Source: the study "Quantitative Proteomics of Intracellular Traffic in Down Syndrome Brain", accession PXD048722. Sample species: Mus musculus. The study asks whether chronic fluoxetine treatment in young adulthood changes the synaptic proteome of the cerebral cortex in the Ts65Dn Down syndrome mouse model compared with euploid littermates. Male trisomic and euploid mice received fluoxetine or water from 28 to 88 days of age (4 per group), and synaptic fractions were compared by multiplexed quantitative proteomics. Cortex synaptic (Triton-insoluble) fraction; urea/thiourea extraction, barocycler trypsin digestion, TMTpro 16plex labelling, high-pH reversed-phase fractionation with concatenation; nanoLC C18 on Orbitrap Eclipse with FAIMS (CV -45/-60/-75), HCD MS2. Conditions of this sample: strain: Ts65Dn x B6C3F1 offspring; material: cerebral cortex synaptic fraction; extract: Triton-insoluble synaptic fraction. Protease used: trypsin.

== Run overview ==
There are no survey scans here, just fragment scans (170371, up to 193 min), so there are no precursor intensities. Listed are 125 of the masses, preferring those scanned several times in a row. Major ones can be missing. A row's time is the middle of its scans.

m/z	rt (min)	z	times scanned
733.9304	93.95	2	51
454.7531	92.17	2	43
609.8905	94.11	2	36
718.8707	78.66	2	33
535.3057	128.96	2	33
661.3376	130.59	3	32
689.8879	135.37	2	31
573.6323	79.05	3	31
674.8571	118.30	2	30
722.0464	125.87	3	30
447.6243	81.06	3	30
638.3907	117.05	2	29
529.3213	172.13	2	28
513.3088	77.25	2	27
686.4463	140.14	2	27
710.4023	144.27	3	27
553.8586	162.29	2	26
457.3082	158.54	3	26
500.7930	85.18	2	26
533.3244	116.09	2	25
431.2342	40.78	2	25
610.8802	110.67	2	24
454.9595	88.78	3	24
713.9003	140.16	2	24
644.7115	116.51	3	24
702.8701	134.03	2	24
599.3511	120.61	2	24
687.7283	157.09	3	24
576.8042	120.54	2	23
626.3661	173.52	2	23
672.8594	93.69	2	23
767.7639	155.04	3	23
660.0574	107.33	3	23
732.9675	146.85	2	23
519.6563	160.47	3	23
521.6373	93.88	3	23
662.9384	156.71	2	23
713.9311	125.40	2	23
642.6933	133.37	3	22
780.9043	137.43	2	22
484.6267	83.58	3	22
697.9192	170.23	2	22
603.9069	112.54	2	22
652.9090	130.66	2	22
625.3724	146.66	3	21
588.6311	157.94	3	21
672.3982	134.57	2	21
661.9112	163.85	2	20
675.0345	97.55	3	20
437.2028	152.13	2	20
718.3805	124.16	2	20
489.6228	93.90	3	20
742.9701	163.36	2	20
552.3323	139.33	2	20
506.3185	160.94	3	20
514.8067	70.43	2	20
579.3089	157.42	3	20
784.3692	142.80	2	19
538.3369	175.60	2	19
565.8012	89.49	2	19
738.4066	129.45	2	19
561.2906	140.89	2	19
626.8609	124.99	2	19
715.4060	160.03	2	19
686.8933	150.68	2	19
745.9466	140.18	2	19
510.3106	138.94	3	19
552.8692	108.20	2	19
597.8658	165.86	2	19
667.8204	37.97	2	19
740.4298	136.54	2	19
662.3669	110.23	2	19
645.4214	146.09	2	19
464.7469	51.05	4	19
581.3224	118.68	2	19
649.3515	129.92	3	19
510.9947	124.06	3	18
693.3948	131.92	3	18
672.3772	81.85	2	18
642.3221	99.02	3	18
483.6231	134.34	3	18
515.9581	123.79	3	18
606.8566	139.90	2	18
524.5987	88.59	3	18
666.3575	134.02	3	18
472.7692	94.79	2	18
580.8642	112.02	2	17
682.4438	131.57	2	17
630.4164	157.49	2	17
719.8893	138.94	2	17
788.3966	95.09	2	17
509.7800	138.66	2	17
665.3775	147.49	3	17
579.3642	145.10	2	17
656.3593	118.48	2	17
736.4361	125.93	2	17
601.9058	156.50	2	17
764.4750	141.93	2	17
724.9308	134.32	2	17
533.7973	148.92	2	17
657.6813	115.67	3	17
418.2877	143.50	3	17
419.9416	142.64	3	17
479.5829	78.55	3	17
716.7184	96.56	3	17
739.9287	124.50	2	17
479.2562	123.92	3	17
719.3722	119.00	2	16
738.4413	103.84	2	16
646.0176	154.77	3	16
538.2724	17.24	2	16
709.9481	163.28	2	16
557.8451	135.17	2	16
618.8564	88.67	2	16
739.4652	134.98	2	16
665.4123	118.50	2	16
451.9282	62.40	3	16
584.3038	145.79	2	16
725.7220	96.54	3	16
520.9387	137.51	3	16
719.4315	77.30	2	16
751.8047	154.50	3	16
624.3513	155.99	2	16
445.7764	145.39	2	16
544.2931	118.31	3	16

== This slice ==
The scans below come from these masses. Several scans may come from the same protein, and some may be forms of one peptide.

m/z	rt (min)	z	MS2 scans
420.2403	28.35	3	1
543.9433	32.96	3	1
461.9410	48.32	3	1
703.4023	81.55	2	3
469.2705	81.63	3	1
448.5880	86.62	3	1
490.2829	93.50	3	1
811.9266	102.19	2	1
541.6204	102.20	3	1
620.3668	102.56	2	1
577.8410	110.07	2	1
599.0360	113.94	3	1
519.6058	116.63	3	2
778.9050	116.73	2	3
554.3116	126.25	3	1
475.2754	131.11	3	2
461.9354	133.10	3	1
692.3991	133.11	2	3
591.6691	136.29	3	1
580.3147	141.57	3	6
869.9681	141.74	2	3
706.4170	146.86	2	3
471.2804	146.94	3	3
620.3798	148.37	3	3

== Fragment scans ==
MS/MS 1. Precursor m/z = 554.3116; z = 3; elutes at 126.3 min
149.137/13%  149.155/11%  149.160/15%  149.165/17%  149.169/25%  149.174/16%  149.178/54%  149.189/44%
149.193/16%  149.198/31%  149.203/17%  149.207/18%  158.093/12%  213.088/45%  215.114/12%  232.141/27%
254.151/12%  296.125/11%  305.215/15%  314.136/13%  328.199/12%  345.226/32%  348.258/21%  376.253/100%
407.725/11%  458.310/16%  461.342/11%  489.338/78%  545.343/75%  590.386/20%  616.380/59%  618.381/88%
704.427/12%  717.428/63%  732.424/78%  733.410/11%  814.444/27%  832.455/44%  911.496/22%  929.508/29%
Best match: (tmtpro)-ALENPDTASLLGR
Certainty: firm
From: Tyrosine-protein phosphatase non-receptor type 23 (Ptpn23, Q6PB44)
Labelled peaks: 158.09 (y1-17) | 213.09 (int(PD)) | 215.11 (y2-17) | 232.14 (y2) | 296.13 (int(PDT-18)) | 305.22 (intact tag) | 314.14 (int(PDT)) | 328.20 (y3-17) | 345.23 (y3) | 348.26 (a1) | 376.25 (b1) | 407.73 (y8-18^2) | 458.31 (y4) | 461.34 (a2) | 489.34 (b2) | 545.34 (y5) | 590.39 (a3) | 616.38 (y6) | 618.38 (b3) | 704.43 (a4) | 717.43 (y7) | 732.42 (b4) | 814.44 (y8-18) | 832.46 (y8) | 911.50 (y9-18) | 929.51 (y9)

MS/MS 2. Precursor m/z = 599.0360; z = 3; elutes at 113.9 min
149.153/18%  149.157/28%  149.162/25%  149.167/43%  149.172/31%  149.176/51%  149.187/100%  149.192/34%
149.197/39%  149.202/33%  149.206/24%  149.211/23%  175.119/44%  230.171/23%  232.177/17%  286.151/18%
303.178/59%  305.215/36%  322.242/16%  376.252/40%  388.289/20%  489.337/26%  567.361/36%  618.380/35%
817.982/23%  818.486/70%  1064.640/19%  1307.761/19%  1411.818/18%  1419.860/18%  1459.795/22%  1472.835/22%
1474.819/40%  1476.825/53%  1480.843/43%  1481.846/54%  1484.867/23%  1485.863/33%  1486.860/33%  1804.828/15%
Best match: (tmtpro)-AIELSLK(tmtpro)EQR
Certainty: firm
From: Signal transducing adapter molecule 1 (Stam, P70297)
Labelled peaks: 175.12 (y1) | 286.15 (y2-17) | 303.18 (y2) | 305.22 (intact tag) | 376.25 (b1) | 489.34 (b2) | 618.38 (b3) | 1064.64 (y6) | 1419.86 (y9)

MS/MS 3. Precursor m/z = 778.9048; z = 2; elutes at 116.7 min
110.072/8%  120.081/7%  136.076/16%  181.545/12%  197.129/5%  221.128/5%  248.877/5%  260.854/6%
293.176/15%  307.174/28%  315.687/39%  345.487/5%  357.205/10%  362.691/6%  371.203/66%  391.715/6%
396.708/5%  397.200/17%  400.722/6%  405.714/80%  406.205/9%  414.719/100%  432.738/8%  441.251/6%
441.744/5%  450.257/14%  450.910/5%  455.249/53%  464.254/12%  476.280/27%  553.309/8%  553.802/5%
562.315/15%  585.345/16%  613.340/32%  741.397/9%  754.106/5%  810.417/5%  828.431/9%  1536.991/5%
Best match: (tmtpro)-GNHQSVLTFYS
Certainty: firm
From: Solute carrier family 12 member 2 (Slc12a2, P55012)
Labelled peaks: 110.07 (Imm-H) | 120.08 (Imm-F) | 136.08 (Imm-Y) | 405.71 (b5-18^2) | 406.21 (b5-17^2) | 414.72 (b5^2) | 455.25 (b6-18^2) | 464.25 (b6^2) | 476.28 (b2) | 562.32 (b8-18^2) | 585.35 (a3) | 613.34 (b3) | 741.40 (b4) | 810.42 (b5-18) | 828.43 (b5)

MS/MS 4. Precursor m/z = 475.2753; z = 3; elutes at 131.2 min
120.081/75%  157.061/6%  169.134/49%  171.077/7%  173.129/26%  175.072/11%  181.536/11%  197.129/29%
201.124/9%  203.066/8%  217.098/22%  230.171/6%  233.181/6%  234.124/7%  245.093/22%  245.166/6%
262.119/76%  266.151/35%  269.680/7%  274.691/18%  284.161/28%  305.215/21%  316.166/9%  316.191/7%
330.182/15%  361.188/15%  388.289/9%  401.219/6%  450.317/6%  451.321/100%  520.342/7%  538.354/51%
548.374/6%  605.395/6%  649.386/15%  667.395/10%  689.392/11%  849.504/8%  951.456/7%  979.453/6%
Best match: FNVPVSLESK(tmtpro)
Certainty: firm
From: SAP domain-containing ribonucleoprotein (Sarnp, Q9D1J3)
Labelled peaks: 120.08 (Imm-F) | 169.13 (int(VP-28)) | 173.13 (int(SL-28)) | 197.13 (int(VP)) | 201.12 (int(SL)) | 234.12 (a2) | 245.09 (b2-17) | 262.12 (b2) | 266.15 (int(PVS-18)) | 269.68 (y2^2) | 284.16 (int(PVS)) | 305.22 (intact tag) | 361.19 (b3) | 451.32 (y1) | 520.34 (y2-18) | 538.35 (y2) | 649.39 (y3-18) | 667.40 (y3) | 849.50 (y5-18)

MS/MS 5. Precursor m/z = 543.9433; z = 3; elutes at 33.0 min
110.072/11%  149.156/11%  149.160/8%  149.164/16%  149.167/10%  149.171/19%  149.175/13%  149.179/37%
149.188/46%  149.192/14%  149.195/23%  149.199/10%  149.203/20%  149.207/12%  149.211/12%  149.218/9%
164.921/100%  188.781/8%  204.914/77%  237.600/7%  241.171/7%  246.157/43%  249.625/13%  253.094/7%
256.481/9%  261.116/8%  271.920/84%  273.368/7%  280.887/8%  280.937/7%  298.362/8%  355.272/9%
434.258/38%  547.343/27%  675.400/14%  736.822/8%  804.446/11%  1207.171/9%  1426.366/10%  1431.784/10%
Best match: (tmtpro)-ELQEAQEHDAR
Certainty: fair
From: Tyrosine-protein phosphatase non-receptor type 23 (Ptpn23, Q6PB44), if the peptide is right
Labelled peaks: 110.07 (Imm-H) | 246.16 (y2) | 249.63 (y4^2) | 434.26 (b1) | 547.34 (b2) | 675.40 (b3) | 804.45 (b4)

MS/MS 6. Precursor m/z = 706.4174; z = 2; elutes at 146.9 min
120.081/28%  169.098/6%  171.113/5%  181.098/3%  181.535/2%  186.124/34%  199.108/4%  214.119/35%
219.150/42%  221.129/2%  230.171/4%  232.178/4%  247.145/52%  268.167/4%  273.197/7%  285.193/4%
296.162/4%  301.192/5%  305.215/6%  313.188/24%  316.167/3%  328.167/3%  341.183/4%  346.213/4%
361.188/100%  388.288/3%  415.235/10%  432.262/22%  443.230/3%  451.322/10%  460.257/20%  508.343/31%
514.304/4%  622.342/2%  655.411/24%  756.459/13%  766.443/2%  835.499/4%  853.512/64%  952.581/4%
Best match: FVNVVPTFGK(tmtpro)
Certainty: firm
From: Ubiquitin-like FUBI-ribosomal protein eS30 fusion protein (Fau, P62862)
Labelled peaks: 120.08 (Imm-F) | 171.11 (int(PT-28)) | 181.10 (int(PT-18)) | 186.12 (int(VN-28)) | 199.11 (int(PT)) | 214.12 (int(VN)) | 219.15 (a2) | 247.15 (b2) | 305.22 (intact tag) | 313.19 (int(VNV)) | 361.19 (b3) | 432.26 (a4) | 443.23 (b4-17) | 451.32 (y1) | 460.26 (b4) | 508.34 (y2) | 655.41 (y3) | 756.46 (y4) | 835.50 (y5-18) | 853.51 (y5) | 952.58 (y6)

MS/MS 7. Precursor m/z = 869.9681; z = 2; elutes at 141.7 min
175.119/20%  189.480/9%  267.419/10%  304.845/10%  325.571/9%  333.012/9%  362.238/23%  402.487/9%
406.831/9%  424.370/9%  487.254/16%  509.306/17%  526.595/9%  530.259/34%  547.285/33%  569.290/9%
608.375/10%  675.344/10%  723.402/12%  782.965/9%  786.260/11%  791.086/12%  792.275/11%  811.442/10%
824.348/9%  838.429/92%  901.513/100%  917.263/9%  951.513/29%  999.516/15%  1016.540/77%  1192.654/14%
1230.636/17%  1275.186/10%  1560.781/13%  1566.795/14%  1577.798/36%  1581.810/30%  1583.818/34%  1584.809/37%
Best match: (tmtpro)-GFVDDIIQPSSTR
Certainty: firm
From: Propionyl-CoA carboxylase beta chain, mitochondrial (Pccb, Q99MN9)
Labelled peaks: 175.12 (y1) | 362.24 (b1) | 509.31 (b2) | 530.26 (y5-17) | 547.29 (y5) | 608.38 (b3) | 675.34 (y6) | 723.40 (b4) | 838.43 (b5) | 901.51 (y8) | 951.51 (b6) | 999.52 (y9-17) | 1016.54 (y9) | 1192.65 (b8) | 1230.64 (y11)

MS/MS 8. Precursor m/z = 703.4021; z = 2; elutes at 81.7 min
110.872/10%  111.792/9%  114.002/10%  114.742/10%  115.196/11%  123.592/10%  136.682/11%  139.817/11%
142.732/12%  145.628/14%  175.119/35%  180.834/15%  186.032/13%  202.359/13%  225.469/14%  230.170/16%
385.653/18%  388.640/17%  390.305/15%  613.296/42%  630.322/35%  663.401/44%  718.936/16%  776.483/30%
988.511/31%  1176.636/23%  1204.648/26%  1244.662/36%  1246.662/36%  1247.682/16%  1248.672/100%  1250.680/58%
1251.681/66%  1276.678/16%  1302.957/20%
Best match: (tmtpro)-ITSGIPQTER
Certainty: good
From: SAP domain-containing ribonucleoprotein (Sarnp, Q9D1J3)
Labelled peaks: 175.12 (y1) | 390.31 (a1) | 613.30 (y5-17) | 630.32 (y5) | 663.40 (b4) | 776.48 (b5) | 988.51 (y9)

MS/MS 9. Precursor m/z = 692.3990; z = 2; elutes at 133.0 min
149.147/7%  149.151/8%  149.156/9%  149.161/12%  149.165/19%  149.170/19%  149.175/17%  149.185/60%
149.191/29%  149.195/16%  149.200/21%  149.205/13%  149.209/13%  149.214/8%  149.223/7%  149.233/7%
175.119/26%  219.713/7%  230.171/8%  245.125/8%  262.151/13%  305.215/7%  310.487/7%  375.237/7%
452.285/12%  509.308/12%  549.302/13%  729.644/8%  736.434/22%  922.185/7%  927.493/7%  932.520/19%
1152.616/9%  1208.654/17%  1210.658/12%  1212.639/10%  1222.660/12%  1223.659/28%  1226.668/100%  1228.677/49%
Best match: (tmtpro)-FGLNVSSISR
Certainty: firm
From: SAP domain-containing ribonucleoprotein (Sarnp, Q9D1J3)
Labelled peaks: 175.12 (y1) | 245.13 (y2-17) | 262.15 (y2) | 305.22 (intact tag) | 375.24 (y3) | 452.29 (b1) | 509.31 (b2) | 549.30 (y5) | 736.43 (b4) | 932.52 (y9)

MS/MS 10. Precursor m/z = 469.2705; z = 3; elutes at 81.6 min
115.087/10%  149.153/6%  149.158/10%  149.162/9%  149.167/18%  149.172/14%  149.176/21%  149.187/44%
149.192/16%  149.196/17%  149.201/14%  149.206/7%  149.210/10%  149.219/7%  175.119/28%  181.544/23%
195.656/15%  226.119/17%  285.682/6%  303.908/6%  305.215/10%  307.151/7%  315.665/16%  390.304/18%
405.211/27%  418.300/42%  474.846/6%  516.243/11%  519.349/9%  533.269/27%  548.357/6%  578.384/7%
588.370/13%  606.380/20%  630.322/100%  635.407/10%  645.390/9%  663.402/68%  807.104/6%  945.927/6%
The same neutral mass as scan 8, at another charge and at about the same time. Recurring here: scan 8's b4, y1 and y5.
Best match: (tmtpro)-ITSGIPQTER
Certainty: firm
From: SAP domain-containing ribonucleoprotein (Sarnp, Q9D1J3)
Labelled peaks: 175.12 (y1) | 226.12 (int(PQ)) | 305.22 (intact tag) | 307.15 (y5-17^2) | 315.67 (y5^2) | 390.30 (a1) | 405.21 (y3) | 418.30 (b1) | 516.24 (y4-17) | 519.35 (b2) | 533.27 (y4) | 578.38 (a3) | 588.37 (b3-18) | 606.38 (b3) | 630.32 (y5) | 635.41 (a4) | 645.39 (b4-18) | 663.40 (b4)

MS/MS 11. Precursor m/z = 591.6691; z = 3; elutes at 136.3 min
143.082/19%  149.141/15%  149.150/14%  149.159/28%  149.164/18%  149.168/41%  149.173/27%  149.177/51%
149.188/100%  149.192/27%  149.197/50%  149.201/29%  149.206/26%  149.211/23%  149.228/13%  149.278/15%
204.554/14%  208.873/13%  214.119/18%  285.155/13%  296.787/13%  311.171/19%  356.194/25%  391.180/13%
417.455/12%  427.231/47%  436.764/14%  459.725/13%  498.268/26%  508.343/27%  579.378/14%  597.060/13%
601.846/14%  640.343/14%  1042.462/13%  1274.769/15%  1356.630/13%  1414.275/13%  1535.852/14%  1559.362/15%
Best match: AAAAAAAAAAAAAAAGAAGK(tmtpro)
Certainty: good
From: Solute carrier family 12 member 2 (Slc12a2, P55012)
Labelled peaks: 143.08 (b2) | 214.12 (b3) | 285.16 (b4) | 356.19 (b5) | 427.23 (b6) | 498.27 (b7) | 508.34 (y2) | 579.38 (y3) | 640.34 (b9)

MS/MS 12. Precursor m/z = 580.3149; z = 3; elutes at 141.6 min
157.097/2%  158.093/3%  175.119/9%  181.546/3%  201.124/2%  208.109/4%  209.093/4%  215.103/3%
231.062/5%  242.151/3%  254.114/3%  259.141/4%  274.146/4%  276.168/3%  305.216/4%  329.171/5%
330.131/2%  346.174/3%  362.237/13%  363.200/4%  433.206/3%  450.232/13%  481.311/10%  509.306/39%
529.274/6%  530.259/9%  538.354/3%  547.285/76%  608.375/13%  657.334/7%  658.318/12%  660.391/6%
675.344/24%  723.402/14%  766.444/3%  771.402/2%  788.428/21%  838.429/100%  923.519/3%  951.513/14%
Same neutral mass as scan 7, in a different charge state and at about the same time. The peaks in common include scan 7's b2, b3, b4, b5, b6, y1, y5 and y6.
Best match: (tmtpro)-GFVDDIIQPSSTR
Certainty: firm
From: Propionyl-CoA carboxylase beta chain, mitochondrial (Pccb, Q99MN9)
Labelled peaks: 158.09 (y1-17) | 175.12 (y1) | 215.10 (int(VD)) | 231.06 (int(DD)) | 242.15 (int(IQ)) | 259.14 (y2-17) | 274.15 (y5^2) | 276.17 (y2) | 305.22 (intact tag) | 329.17 (y6-18^2) | 330.13 (int(VDD)) | 346.17 (y3-17) | 362.24 (b1) | 363.20 (y3) | 433.21 (y4-17) | 450.23 (y4) | 481.31 (a2) | 509.31 (b2) | 529.27 (y5-18) | 530.26 (y5-17) | 547.29 (y5) | 608.38 (b3) | 657.33 (y6-18) | 658.32 (y6-17) | 675.34 (y6) | 723.40 (b4) | 771.40 (y7-17) | 788.43 (y7) | 838.43 (b5) | 923.52 (a6) | 951.51 (b6)

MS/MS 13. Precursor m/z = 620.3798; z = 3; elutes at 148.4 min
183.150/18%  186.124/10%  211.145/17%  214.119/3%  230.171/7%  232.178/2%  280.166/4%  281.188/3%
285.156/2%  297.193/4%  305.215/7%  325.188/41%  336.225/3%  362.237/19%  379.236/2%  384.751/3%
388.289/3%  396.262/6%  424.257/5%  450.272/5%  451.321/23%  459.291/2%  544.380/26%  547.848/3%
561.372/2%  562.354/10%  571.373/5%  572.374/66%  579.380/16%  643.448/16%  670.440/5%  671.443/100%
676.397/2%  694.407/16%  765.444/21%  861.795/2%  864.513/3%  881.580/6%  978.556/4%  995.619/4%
Best match: (tmtpro)-GPIVPLNVADQK(tmtpro)
Certainty: firm
From: Solute carrier family 12 member 2 (Slc12a2, P55012)
Labelled peaks: 183.15 (int(PI-28)) | 186.12 (int(NV-28)) | 211.15 (int(PI)) | 214.12 (int(NV)) | 285.16 (int(NVA)) | 305.22 (intact tag) | 325.19 (int(PLN)) | 362.24 (b1) | 424.26 (int(VPLN)) | 451.32 (y1) | 459.29 (b2) | 544.38 (a3) | 561.37 (y2-18) | 562.35 (y2-17) | 572.37 (b3) | 579.38 (y2) | 643.45 (a4) | 671.44 (b4) | 676.40 (y3-18) | 694.41 (y3) | 765.44 (y4) | 864.51 (y5) | 881.58 (b6) | 978.56 (y6) | 995.62 (b7)

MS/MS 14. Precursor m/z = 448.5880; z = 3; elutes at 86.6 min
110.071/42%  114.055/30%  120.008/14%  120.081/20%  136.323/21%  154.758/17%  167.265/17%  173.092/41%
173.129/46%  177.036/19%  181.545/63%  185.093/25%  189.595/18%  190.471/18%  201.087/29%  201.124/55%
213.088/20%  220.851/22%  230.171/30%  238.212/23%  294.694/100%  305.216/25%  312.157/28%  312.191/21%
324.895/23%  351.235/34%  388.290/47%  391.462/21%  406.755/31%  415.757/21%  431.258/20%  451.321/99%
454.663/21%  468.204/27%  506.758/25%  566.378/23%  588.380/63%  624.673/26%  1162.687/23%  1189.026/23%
Best match: (ac)-AAETVELHK(tmtpro)
Certainty: firm
From: SAP domain-containing ribonucleoprotein (Sarnp, Q9D1J3)
Labelled peaks: 110.07 (Imm-H) | 114.06 (b1) | 185.09 (b2) | 294.69 (y2^2) | 305.22 (intact tag) | 351.24 (y3^2) | 406.76 (y4-18^2) | 415.76 (y4^2) | 451.32 (y1) | 588.38 (y2)

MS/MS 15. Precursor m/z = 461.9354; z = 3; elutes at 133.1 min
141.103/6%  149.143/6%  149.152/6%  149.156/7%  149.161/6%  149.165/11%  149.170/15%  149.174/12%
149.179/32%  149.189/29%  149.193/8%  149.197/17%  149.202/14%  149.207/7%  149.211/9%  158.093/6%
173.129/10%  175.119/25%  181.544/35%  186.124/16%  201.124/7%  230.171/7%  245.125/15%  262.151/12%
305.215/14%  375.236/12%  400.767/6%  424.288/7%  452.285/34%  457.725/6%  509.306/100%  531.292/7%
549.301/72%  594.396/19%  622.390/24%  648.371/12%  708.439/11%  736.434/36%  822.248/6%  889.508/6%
Same neutral mass as scan 9, at another charge and at about the same time. Recurring here: that scan's b1, b2, b4, y1, y2, y3 and y5.
Best match: (tmtpro)-FGLNVSSISR
Certainty: firm
From: SAP domain-containing ribonucleoprotein (Sarnp, Q9D1J3)
Labelled peaks: 158.09 (y1-17) | 173.13 (int(SI-28)) | 175.12 (y1) | 201.12 (int(SI)) | 245.13 (y2-17) | 262.15 (y2) | 305.22 (intact tag) | 375.24 (y3) | 424.29 (a1) | 452.29 (b1) | 509.31 (b2) | 531.29 (y5-18) | 549.30 (y5) | 594.40 (a3) | 622.39 (b3) | 648.37 (y6) | 708.44 (a4) | 736.43 (b4)

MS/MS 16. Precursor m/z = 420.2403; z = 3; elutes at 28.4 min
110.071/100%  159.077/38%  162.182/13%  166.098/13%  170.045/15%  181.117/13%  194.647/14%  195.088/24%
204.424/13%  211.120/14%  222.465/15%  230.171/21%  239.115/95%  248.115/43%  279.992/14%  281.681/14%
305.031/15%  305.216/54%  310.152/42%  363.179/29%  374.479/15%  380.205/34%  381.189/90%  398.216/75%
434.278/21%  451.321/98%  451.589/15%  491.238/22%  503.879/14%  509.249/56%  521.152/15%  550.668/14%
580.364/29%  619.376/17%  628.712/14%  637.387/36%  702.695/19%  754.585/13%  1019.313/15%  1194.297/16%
Best match: HTAAQLGEK(tmtpro)
Certainty: firm
From: Solute carrier family 12 member 2 (Slc12a2, P55012)
Labelled peaks: 110.07 (Imm-H) | 211.12 (a2) | 239.12 (b2) | 281.68 (y2-18^2) | 305.22 (intact tag) | 310.15 (b3) | 363.18 (b4-18) | 381.19 (b4) | 451.32 (y1) | 491.24 (b5-18) | 509.25 (b5) | 580.36 (y2) | 619.38 (y3-18) | 637.39 (y3)

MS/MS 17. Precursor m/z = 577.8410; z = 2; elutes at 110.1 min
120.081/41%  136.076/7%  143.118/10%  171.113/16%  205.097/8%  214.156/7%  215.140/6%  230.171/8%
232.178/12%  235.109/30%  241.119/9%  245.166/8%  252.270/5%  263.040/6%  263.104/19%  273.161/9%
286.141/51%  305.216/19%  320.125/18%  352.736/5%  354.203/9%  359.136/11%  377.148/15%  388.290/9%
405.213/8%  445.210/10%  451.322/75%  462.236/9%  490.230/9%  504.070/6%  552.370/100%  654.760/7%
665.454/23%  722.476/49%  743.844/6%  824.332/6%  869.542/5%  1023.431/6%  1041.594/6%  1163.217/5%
Best match: IGDFGLTK(tmtpro)
Certainty: firm
From: Tyrosine-protein kinase JAK1 (Jak1, P52332) (or a close relative)
Labelled peaks: 120.08 (Imm-F) | 143.12 (a2) | 171.11 (b2) | 205.10 (int(FG)) | 215.14 (int(LT)) | 235.11 (int(DF-28)) | 263.10 (int(DF)) | 286.14 (b3) | 305.22 (intact tag) | 320.13 (int(GDF)) | 352.74 (y4-18^2) | 377.15 (int(GDFG)) | 451.32 (y1) | 462.24 (a5) | 490.23 (b5) | 552.37 (y2) | 665.45 (y3) | 722.48 (y4) | 869.54 (y5) | 1041.59 (y7)

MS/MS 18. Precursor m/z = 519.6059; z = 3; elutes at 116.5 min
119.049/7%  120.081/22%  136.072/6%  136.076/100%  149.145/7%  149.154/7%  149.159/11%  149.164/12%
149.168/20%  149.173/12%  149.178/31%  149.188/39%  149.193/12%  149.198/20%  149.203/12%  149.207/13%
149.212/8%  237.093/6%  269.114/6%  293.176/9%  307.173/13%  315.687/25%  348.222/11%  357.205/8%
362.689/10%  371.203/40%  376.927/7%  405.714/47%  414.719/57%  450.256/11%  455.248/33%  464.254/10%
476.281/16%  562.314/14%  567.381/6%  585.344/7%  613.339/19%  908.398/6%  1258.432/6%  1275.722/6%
Same neutral mass as scan 3, at another charge and at about the same time. Shared peaks include that scan's b2, b3, b5^2 and b6^2.
Best match: (tmtpro)-GNHQSVLTFYS
Certainty: firm
From: Solute carrier family 12 member 2 (Slc12a2, P55012)
Labelled peaks: 120.08 (Imm-F) | 136.08 (Imm-Y) | 269.11 (y2) | 307.17 (b3^2) | 362.69 (b4-17^2) | 371.20 (b4^2) | 405.71 (b5-18^2) | 414.72 (b5^2) | 455.25 (b6-18^2) | 464.25 (b6^2) | 476.28 (b2) | 562.31 (b8-18^2) | 585.34 (a3) | 613.34 (b3)

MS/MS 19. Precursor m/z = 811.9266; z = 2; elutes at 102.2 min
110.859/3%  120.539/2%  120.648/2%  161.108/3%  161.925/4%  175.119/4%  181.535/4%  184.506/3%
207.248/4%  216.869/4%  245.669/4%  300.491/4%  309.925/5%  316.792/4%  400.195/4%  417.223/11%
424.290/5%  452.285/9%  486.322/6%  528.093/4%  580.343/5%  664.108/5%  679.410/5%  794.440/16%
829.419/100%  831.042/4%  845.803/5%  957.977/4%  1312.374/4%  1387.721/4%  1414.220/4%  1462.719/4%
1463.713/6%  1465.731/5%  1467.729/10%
Best match: (tmtpro)-FQVDPVSENAGR
Certainty: firm
From: Solute carrier family 12 member 2 (Slc12a2, P55012)
Labelled peaks: 175.12 (y1) | 400.20 (y4-17) | 417.22 (y4) | 424.29 (a1) | 452.29 (b1) | 580.34 (b2) | 679.41 (b3) | 794.44 (b4) | 829.42 (y8)

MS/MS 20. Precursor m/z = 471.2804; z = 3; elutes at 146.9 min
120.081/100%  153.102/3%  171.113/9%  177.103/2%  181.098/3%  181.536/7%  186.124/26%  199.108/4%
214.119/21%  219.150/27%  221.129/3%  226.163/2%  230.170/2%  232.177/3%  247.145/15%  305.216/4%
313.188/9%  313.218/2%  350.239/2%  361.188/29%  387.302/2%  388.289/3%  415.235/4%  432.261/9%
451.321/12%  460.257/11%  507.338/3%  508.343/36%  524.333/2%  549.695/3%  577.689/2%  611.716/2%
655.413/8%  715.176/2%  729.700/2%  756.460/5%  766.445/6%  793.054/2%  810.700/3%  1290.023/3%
Same neutral mass as scan 6, at another charge and at about the same time. Recurring here: scan 6's b2, b3, b4, y1, y2, y3 and y4.
Best match: FVNVVPTFGK(tmtpro)
Certainty: firm
From: Ubiquitin-like FUBI-ribosomal protein eS30 fusion protein (Fau, P62862)
Labelled peaks: 120.08 (Imm-F) | 171.11 (int(PT-28)) | 181.10 (int(PT-18)) | 186.12 (int(VN-28)) | 199.11 (int(PT)) | 214.12 (int(VN)) | 219.15 (a2) | 226.16 (y1^2) | 247.15 (b2) | 305.22 (intact tag) | 313.19 (int(VNV)) | 361.19 (b3) | 432.26 (a4) | 451.32 (y1) | 460.26 (b4) | 508.34 (y2) | 655.41 (y3) | 756.46 (y4)

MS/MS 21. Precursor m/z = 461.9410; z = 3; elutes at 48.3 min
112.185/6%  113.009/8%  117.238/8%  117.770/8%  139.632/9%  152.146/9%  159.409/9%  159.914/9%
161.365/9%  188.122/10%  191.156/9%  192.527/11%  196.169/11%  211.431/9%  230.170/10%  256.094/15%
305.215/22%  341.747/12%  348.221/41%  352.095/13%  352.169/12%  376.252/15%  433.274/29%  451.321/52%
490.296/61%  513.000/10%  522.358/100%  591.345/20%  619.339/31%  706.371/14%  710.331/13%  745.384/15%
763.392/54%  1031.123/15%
Best match: (tmtpro)-AGGESGVAK(tmtpro)
Certainty: firm
From: Solute carrier family 12 member 2 (Slc12a2, P55012)
Labelled peaks: 305.22 (intact tag) | 376.25 (b1) | 433.27 (b2) | 451.32 (y1) | 490.30 (b3) | 522.36 (y2) | 591.35 (a4) | 619.34 (b4) | 706.37 (b5) | 745.38 (b6-18) | 763.39 (b6)

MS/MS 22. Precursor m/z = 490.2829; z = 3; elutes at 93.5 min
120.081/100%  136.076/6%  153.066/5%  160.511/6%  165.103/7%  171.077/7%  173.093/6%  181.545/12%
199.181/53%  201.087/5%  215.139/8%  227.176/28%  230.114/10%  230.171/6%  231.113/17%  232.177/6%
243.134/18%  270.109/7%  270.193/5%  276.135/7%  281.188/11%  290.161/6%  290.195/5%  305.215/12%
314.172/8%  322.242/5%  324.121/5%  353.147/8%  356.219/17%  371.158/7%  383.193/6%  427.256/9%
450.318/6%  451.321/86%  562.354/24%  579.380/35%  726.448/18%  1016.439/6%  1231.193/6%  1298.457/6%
Best match: LLEASTQFQK(tmtpro)
Certainty: firm
From: Solute carrier family 12 member 2 (Slc12a2, P55012)
Labelled peaks: 120.08 (Imm-F) | 173.09 (int(EA-28)) | 199.18 (a2) | 201.09 (int(EA)) | 215.14 (int(LE-28)) | 227.18 (b2) | 230.11 (int(TQ)) | 243.13 (int(LE)) | 276.14 (int(QF)) | 290.20 (y2^2) | 305.22 (intact tag) | 314.17 (int(LEA)) | 356.22 (b3) | 427.26 (b4) | 451.32 (y1) | 562.35 (y2-17) | 579.38 (y2) | 726.45 (y3)

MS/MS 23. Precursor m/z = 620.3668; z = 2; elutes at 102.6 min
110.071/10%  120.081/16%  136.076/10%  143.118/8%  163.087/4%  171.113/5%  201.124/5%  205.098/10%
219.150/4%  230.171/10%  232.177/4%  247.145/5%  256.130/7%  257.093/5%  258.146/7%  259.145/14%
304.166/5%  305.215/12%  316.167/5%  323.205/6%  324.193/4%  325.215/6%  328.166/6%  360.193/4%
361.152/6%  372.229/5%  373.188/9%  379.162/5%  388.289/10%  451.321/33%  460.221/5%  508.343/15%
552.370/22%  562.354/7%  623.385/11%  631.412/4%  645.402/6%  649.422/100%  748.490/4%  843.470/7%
Best match: FGISSVPTK(tmtpro)
Certainty: firm
From: SAP domain-containing ribonucleoprotein (Sarnp, Q9D1J3)
Labelled peaks: 120.08 (Imm-F) | 143.12 (int(GI-28)) | 171.11 (int(GI)) | 201.12 (int(IS)) | 205.10 (b2) | 258.15 (int(GIS)) | 305.22 (intact tag) | 451.32 (y1) | 552.37 (y2) | 631.41 (y3-18) | 649.42 (y3) | 748.49 (y4)

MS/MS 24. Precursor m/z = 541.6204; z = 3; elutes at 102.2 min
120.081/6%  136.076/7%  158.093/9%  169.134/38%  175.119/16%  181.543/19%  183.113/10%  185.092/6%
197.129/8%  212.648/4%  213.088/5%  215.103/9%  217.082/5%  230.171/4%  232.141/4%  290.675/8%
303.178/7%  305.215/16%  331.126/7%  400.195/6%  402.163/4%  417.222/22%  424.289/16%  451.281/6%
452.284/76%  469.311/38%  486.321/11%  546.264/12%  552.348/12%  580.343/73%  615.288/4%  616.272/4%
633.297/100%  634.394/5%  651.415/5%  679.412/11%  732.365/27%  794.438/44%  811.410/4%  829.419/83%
Same neutral mass as scan 19, in a different charge state and at about the same time. The peaks in common include scan 19's b1, b2, b3, b4, y1, y4 and y8.
Best match: (tmtpro)-FQVDPVSENAGR
Certainty: firm
From: Solute carrier family 12 member 2 (Slc12a2, P55012)
Labelled peaks: 120.08 (Imm-F) | 158.09 (y1-17) | 169.13 (int(PV-28)) | 175.12 (y1) | 185.09 (int(DP-28)) | 197.13 (int(PV)) | 213.09 (int(DP)) | 215.10 (int(VD)) | 217.08 (int(SE)) | 232.14 (y2) | 303.18 (y3) | 305.22 (intact tag) | 331.13 (int(SEN)) | 400.20 (y4-17) | 402.16 (int(SENA)) | 417.22 (y4) | 424.29 (a1) | 452.28 (b1) | 546.26 (y5) | 552.35 (a2) | 580.34 (b2) | 615.29 (y6-18) | 616.27 (y6-17) | 633.30 (y6) | 651.42 (a3) | 679.41 (b3) | 732.37 (y7) | 794.44 (b4) | 811.41 (y8-18) | 829.42 (y8)

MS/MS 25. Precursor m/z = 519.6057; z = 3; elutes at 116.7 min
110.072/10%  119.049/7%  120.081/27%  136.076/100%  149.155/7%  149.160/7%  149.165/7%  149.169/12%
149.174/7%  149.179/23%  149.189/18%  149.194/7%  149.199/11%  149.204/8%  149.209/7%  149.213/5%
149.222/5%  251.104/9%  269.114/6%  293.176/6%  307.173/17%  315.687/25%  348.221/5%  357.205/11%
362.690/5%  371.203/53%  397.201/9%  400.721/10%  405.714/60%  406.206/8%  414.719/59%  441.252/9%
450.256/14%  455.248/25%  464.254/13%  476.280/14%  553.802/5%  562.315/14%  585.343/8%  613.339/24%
The same neutral mass as scan 3, in a different charge state and at about the same time. The peaks in common include scan 3's b2, b3, b5^2 and b6^2.
Best match: (tmtpro)-GNHQSVLTFYS
Certainty: firm
From: Solute carrier family 12 member 2 (Slc12a2, P55012)
Labelled peaks: 110.07 (Imm-H) | 120.08 (Imm-F) | 136.08 (Imm-Y) | 251.10 (y2-18) | 269.11 (y2) | 307.17 (b3^2) | 362.69 (b4-17^2) | 371.20 (b4^2) | 405.71 (b5-18^2) | 406.21 (b5-17^2) | 414.72 (b5^2) | 455.25 (b6-18^2) | 464.25 (b6^2) | 476.28 (b2) | 562.32 (b8-18^2) | 585.34 (a3) | 613.34 (b3)

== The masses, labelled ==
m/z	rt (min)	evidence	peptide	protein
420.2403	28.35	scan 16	HTAAQLGEK(tmtpro)	Slc12a2
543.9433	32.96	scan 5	(tmtpro)-ELQEAQEHDAR (uncertain)	Ptpn23, if the peptide is right
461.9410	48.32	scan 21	(tmtpro)-AGGESGVAK(tmtpro)	Slc12a2
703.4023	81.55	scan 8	(tmtpro)-ITSGIPQTER	Sarnp
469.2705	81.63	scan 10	(tmtpro)-ITSGIPQTER	Sarnp
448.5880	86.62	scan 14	(ac)-AAETVELHK(tmtpro)	Sarnp
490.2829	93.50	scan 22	LLEASTQFQK(tmtpro)	Slc12a2
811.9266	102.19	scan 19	(tmtpro)-FQVDPVSENAGR	Slc12a2
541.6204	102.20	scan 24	(tmtpro)-FQVDPVSENAGR	Slc12a2
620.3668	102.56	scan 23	FGISSVPTK(tmtpro)	Sarnp
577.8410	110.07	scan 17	IGDFGLTK(tmtpro)	Jak1 (or a close relative)
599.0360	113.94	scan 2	(tmtpro)-AIELSLK(tmtpro)EQR	Stam
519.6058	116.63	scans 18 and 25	(tmtpro)-GNHQSVLTFYS	Slc12a2
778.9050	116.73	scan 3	(tmtpro)-GNHQSVLTFYS	Slc12a2
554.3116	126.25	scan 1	(tmtpro)-ALENPDTASLLGR	Ptpn23
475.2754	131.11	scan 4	FNVPVSLESK(tmtpro)	Sarnp
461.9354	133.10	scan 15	(tmtpro)-FGLNVSSISR	Sarnp
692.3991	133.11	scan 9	(tmtpro)-FGLNVSSISR	Sarnp
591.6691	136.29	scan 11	AAAAAAAAAAAAAAAGAAGK(tmtpro)	Slc12a2
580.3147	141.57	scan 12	(tmtpro)-GFVDDIIQPSSTR	Pccb
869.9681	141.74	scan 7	(tmtpro)-GFVDDIIQPSSTR	Pccb
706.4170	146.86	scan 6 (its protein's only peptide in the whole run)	FVNVVPTFGK(tmtpro)	Fau (rests on one peptide)
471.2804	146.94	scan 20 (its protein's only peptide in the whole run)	FVNVVPTFGK(tmtpro)	Fau (rests on one peptide)
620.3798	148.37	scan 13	(tmtpro)-GPIVPLNVADQK(tmtpro)	Slc12a2

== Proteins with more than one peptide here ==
- Scans 3, 11, 13, 16, 18, 19, 21, 22, 24 and 25: 7 peptides of Solute carrier family 12 member 2 (Slc12a2, P55012). These scans cover residues 78-109, 117-125, 222-230, 989-1010 and 1195-1205 of its 1205 residues.
- Scans 4, 8, 9, 10, 14, 15 and 23: 5 peptides of SAP domain-containing ribonucleoprotein (Sarnp, Q9D1J3). These scans cover residues 2-10, 93-102, 110-119, 127-135 and 157-166 of its 210 residues.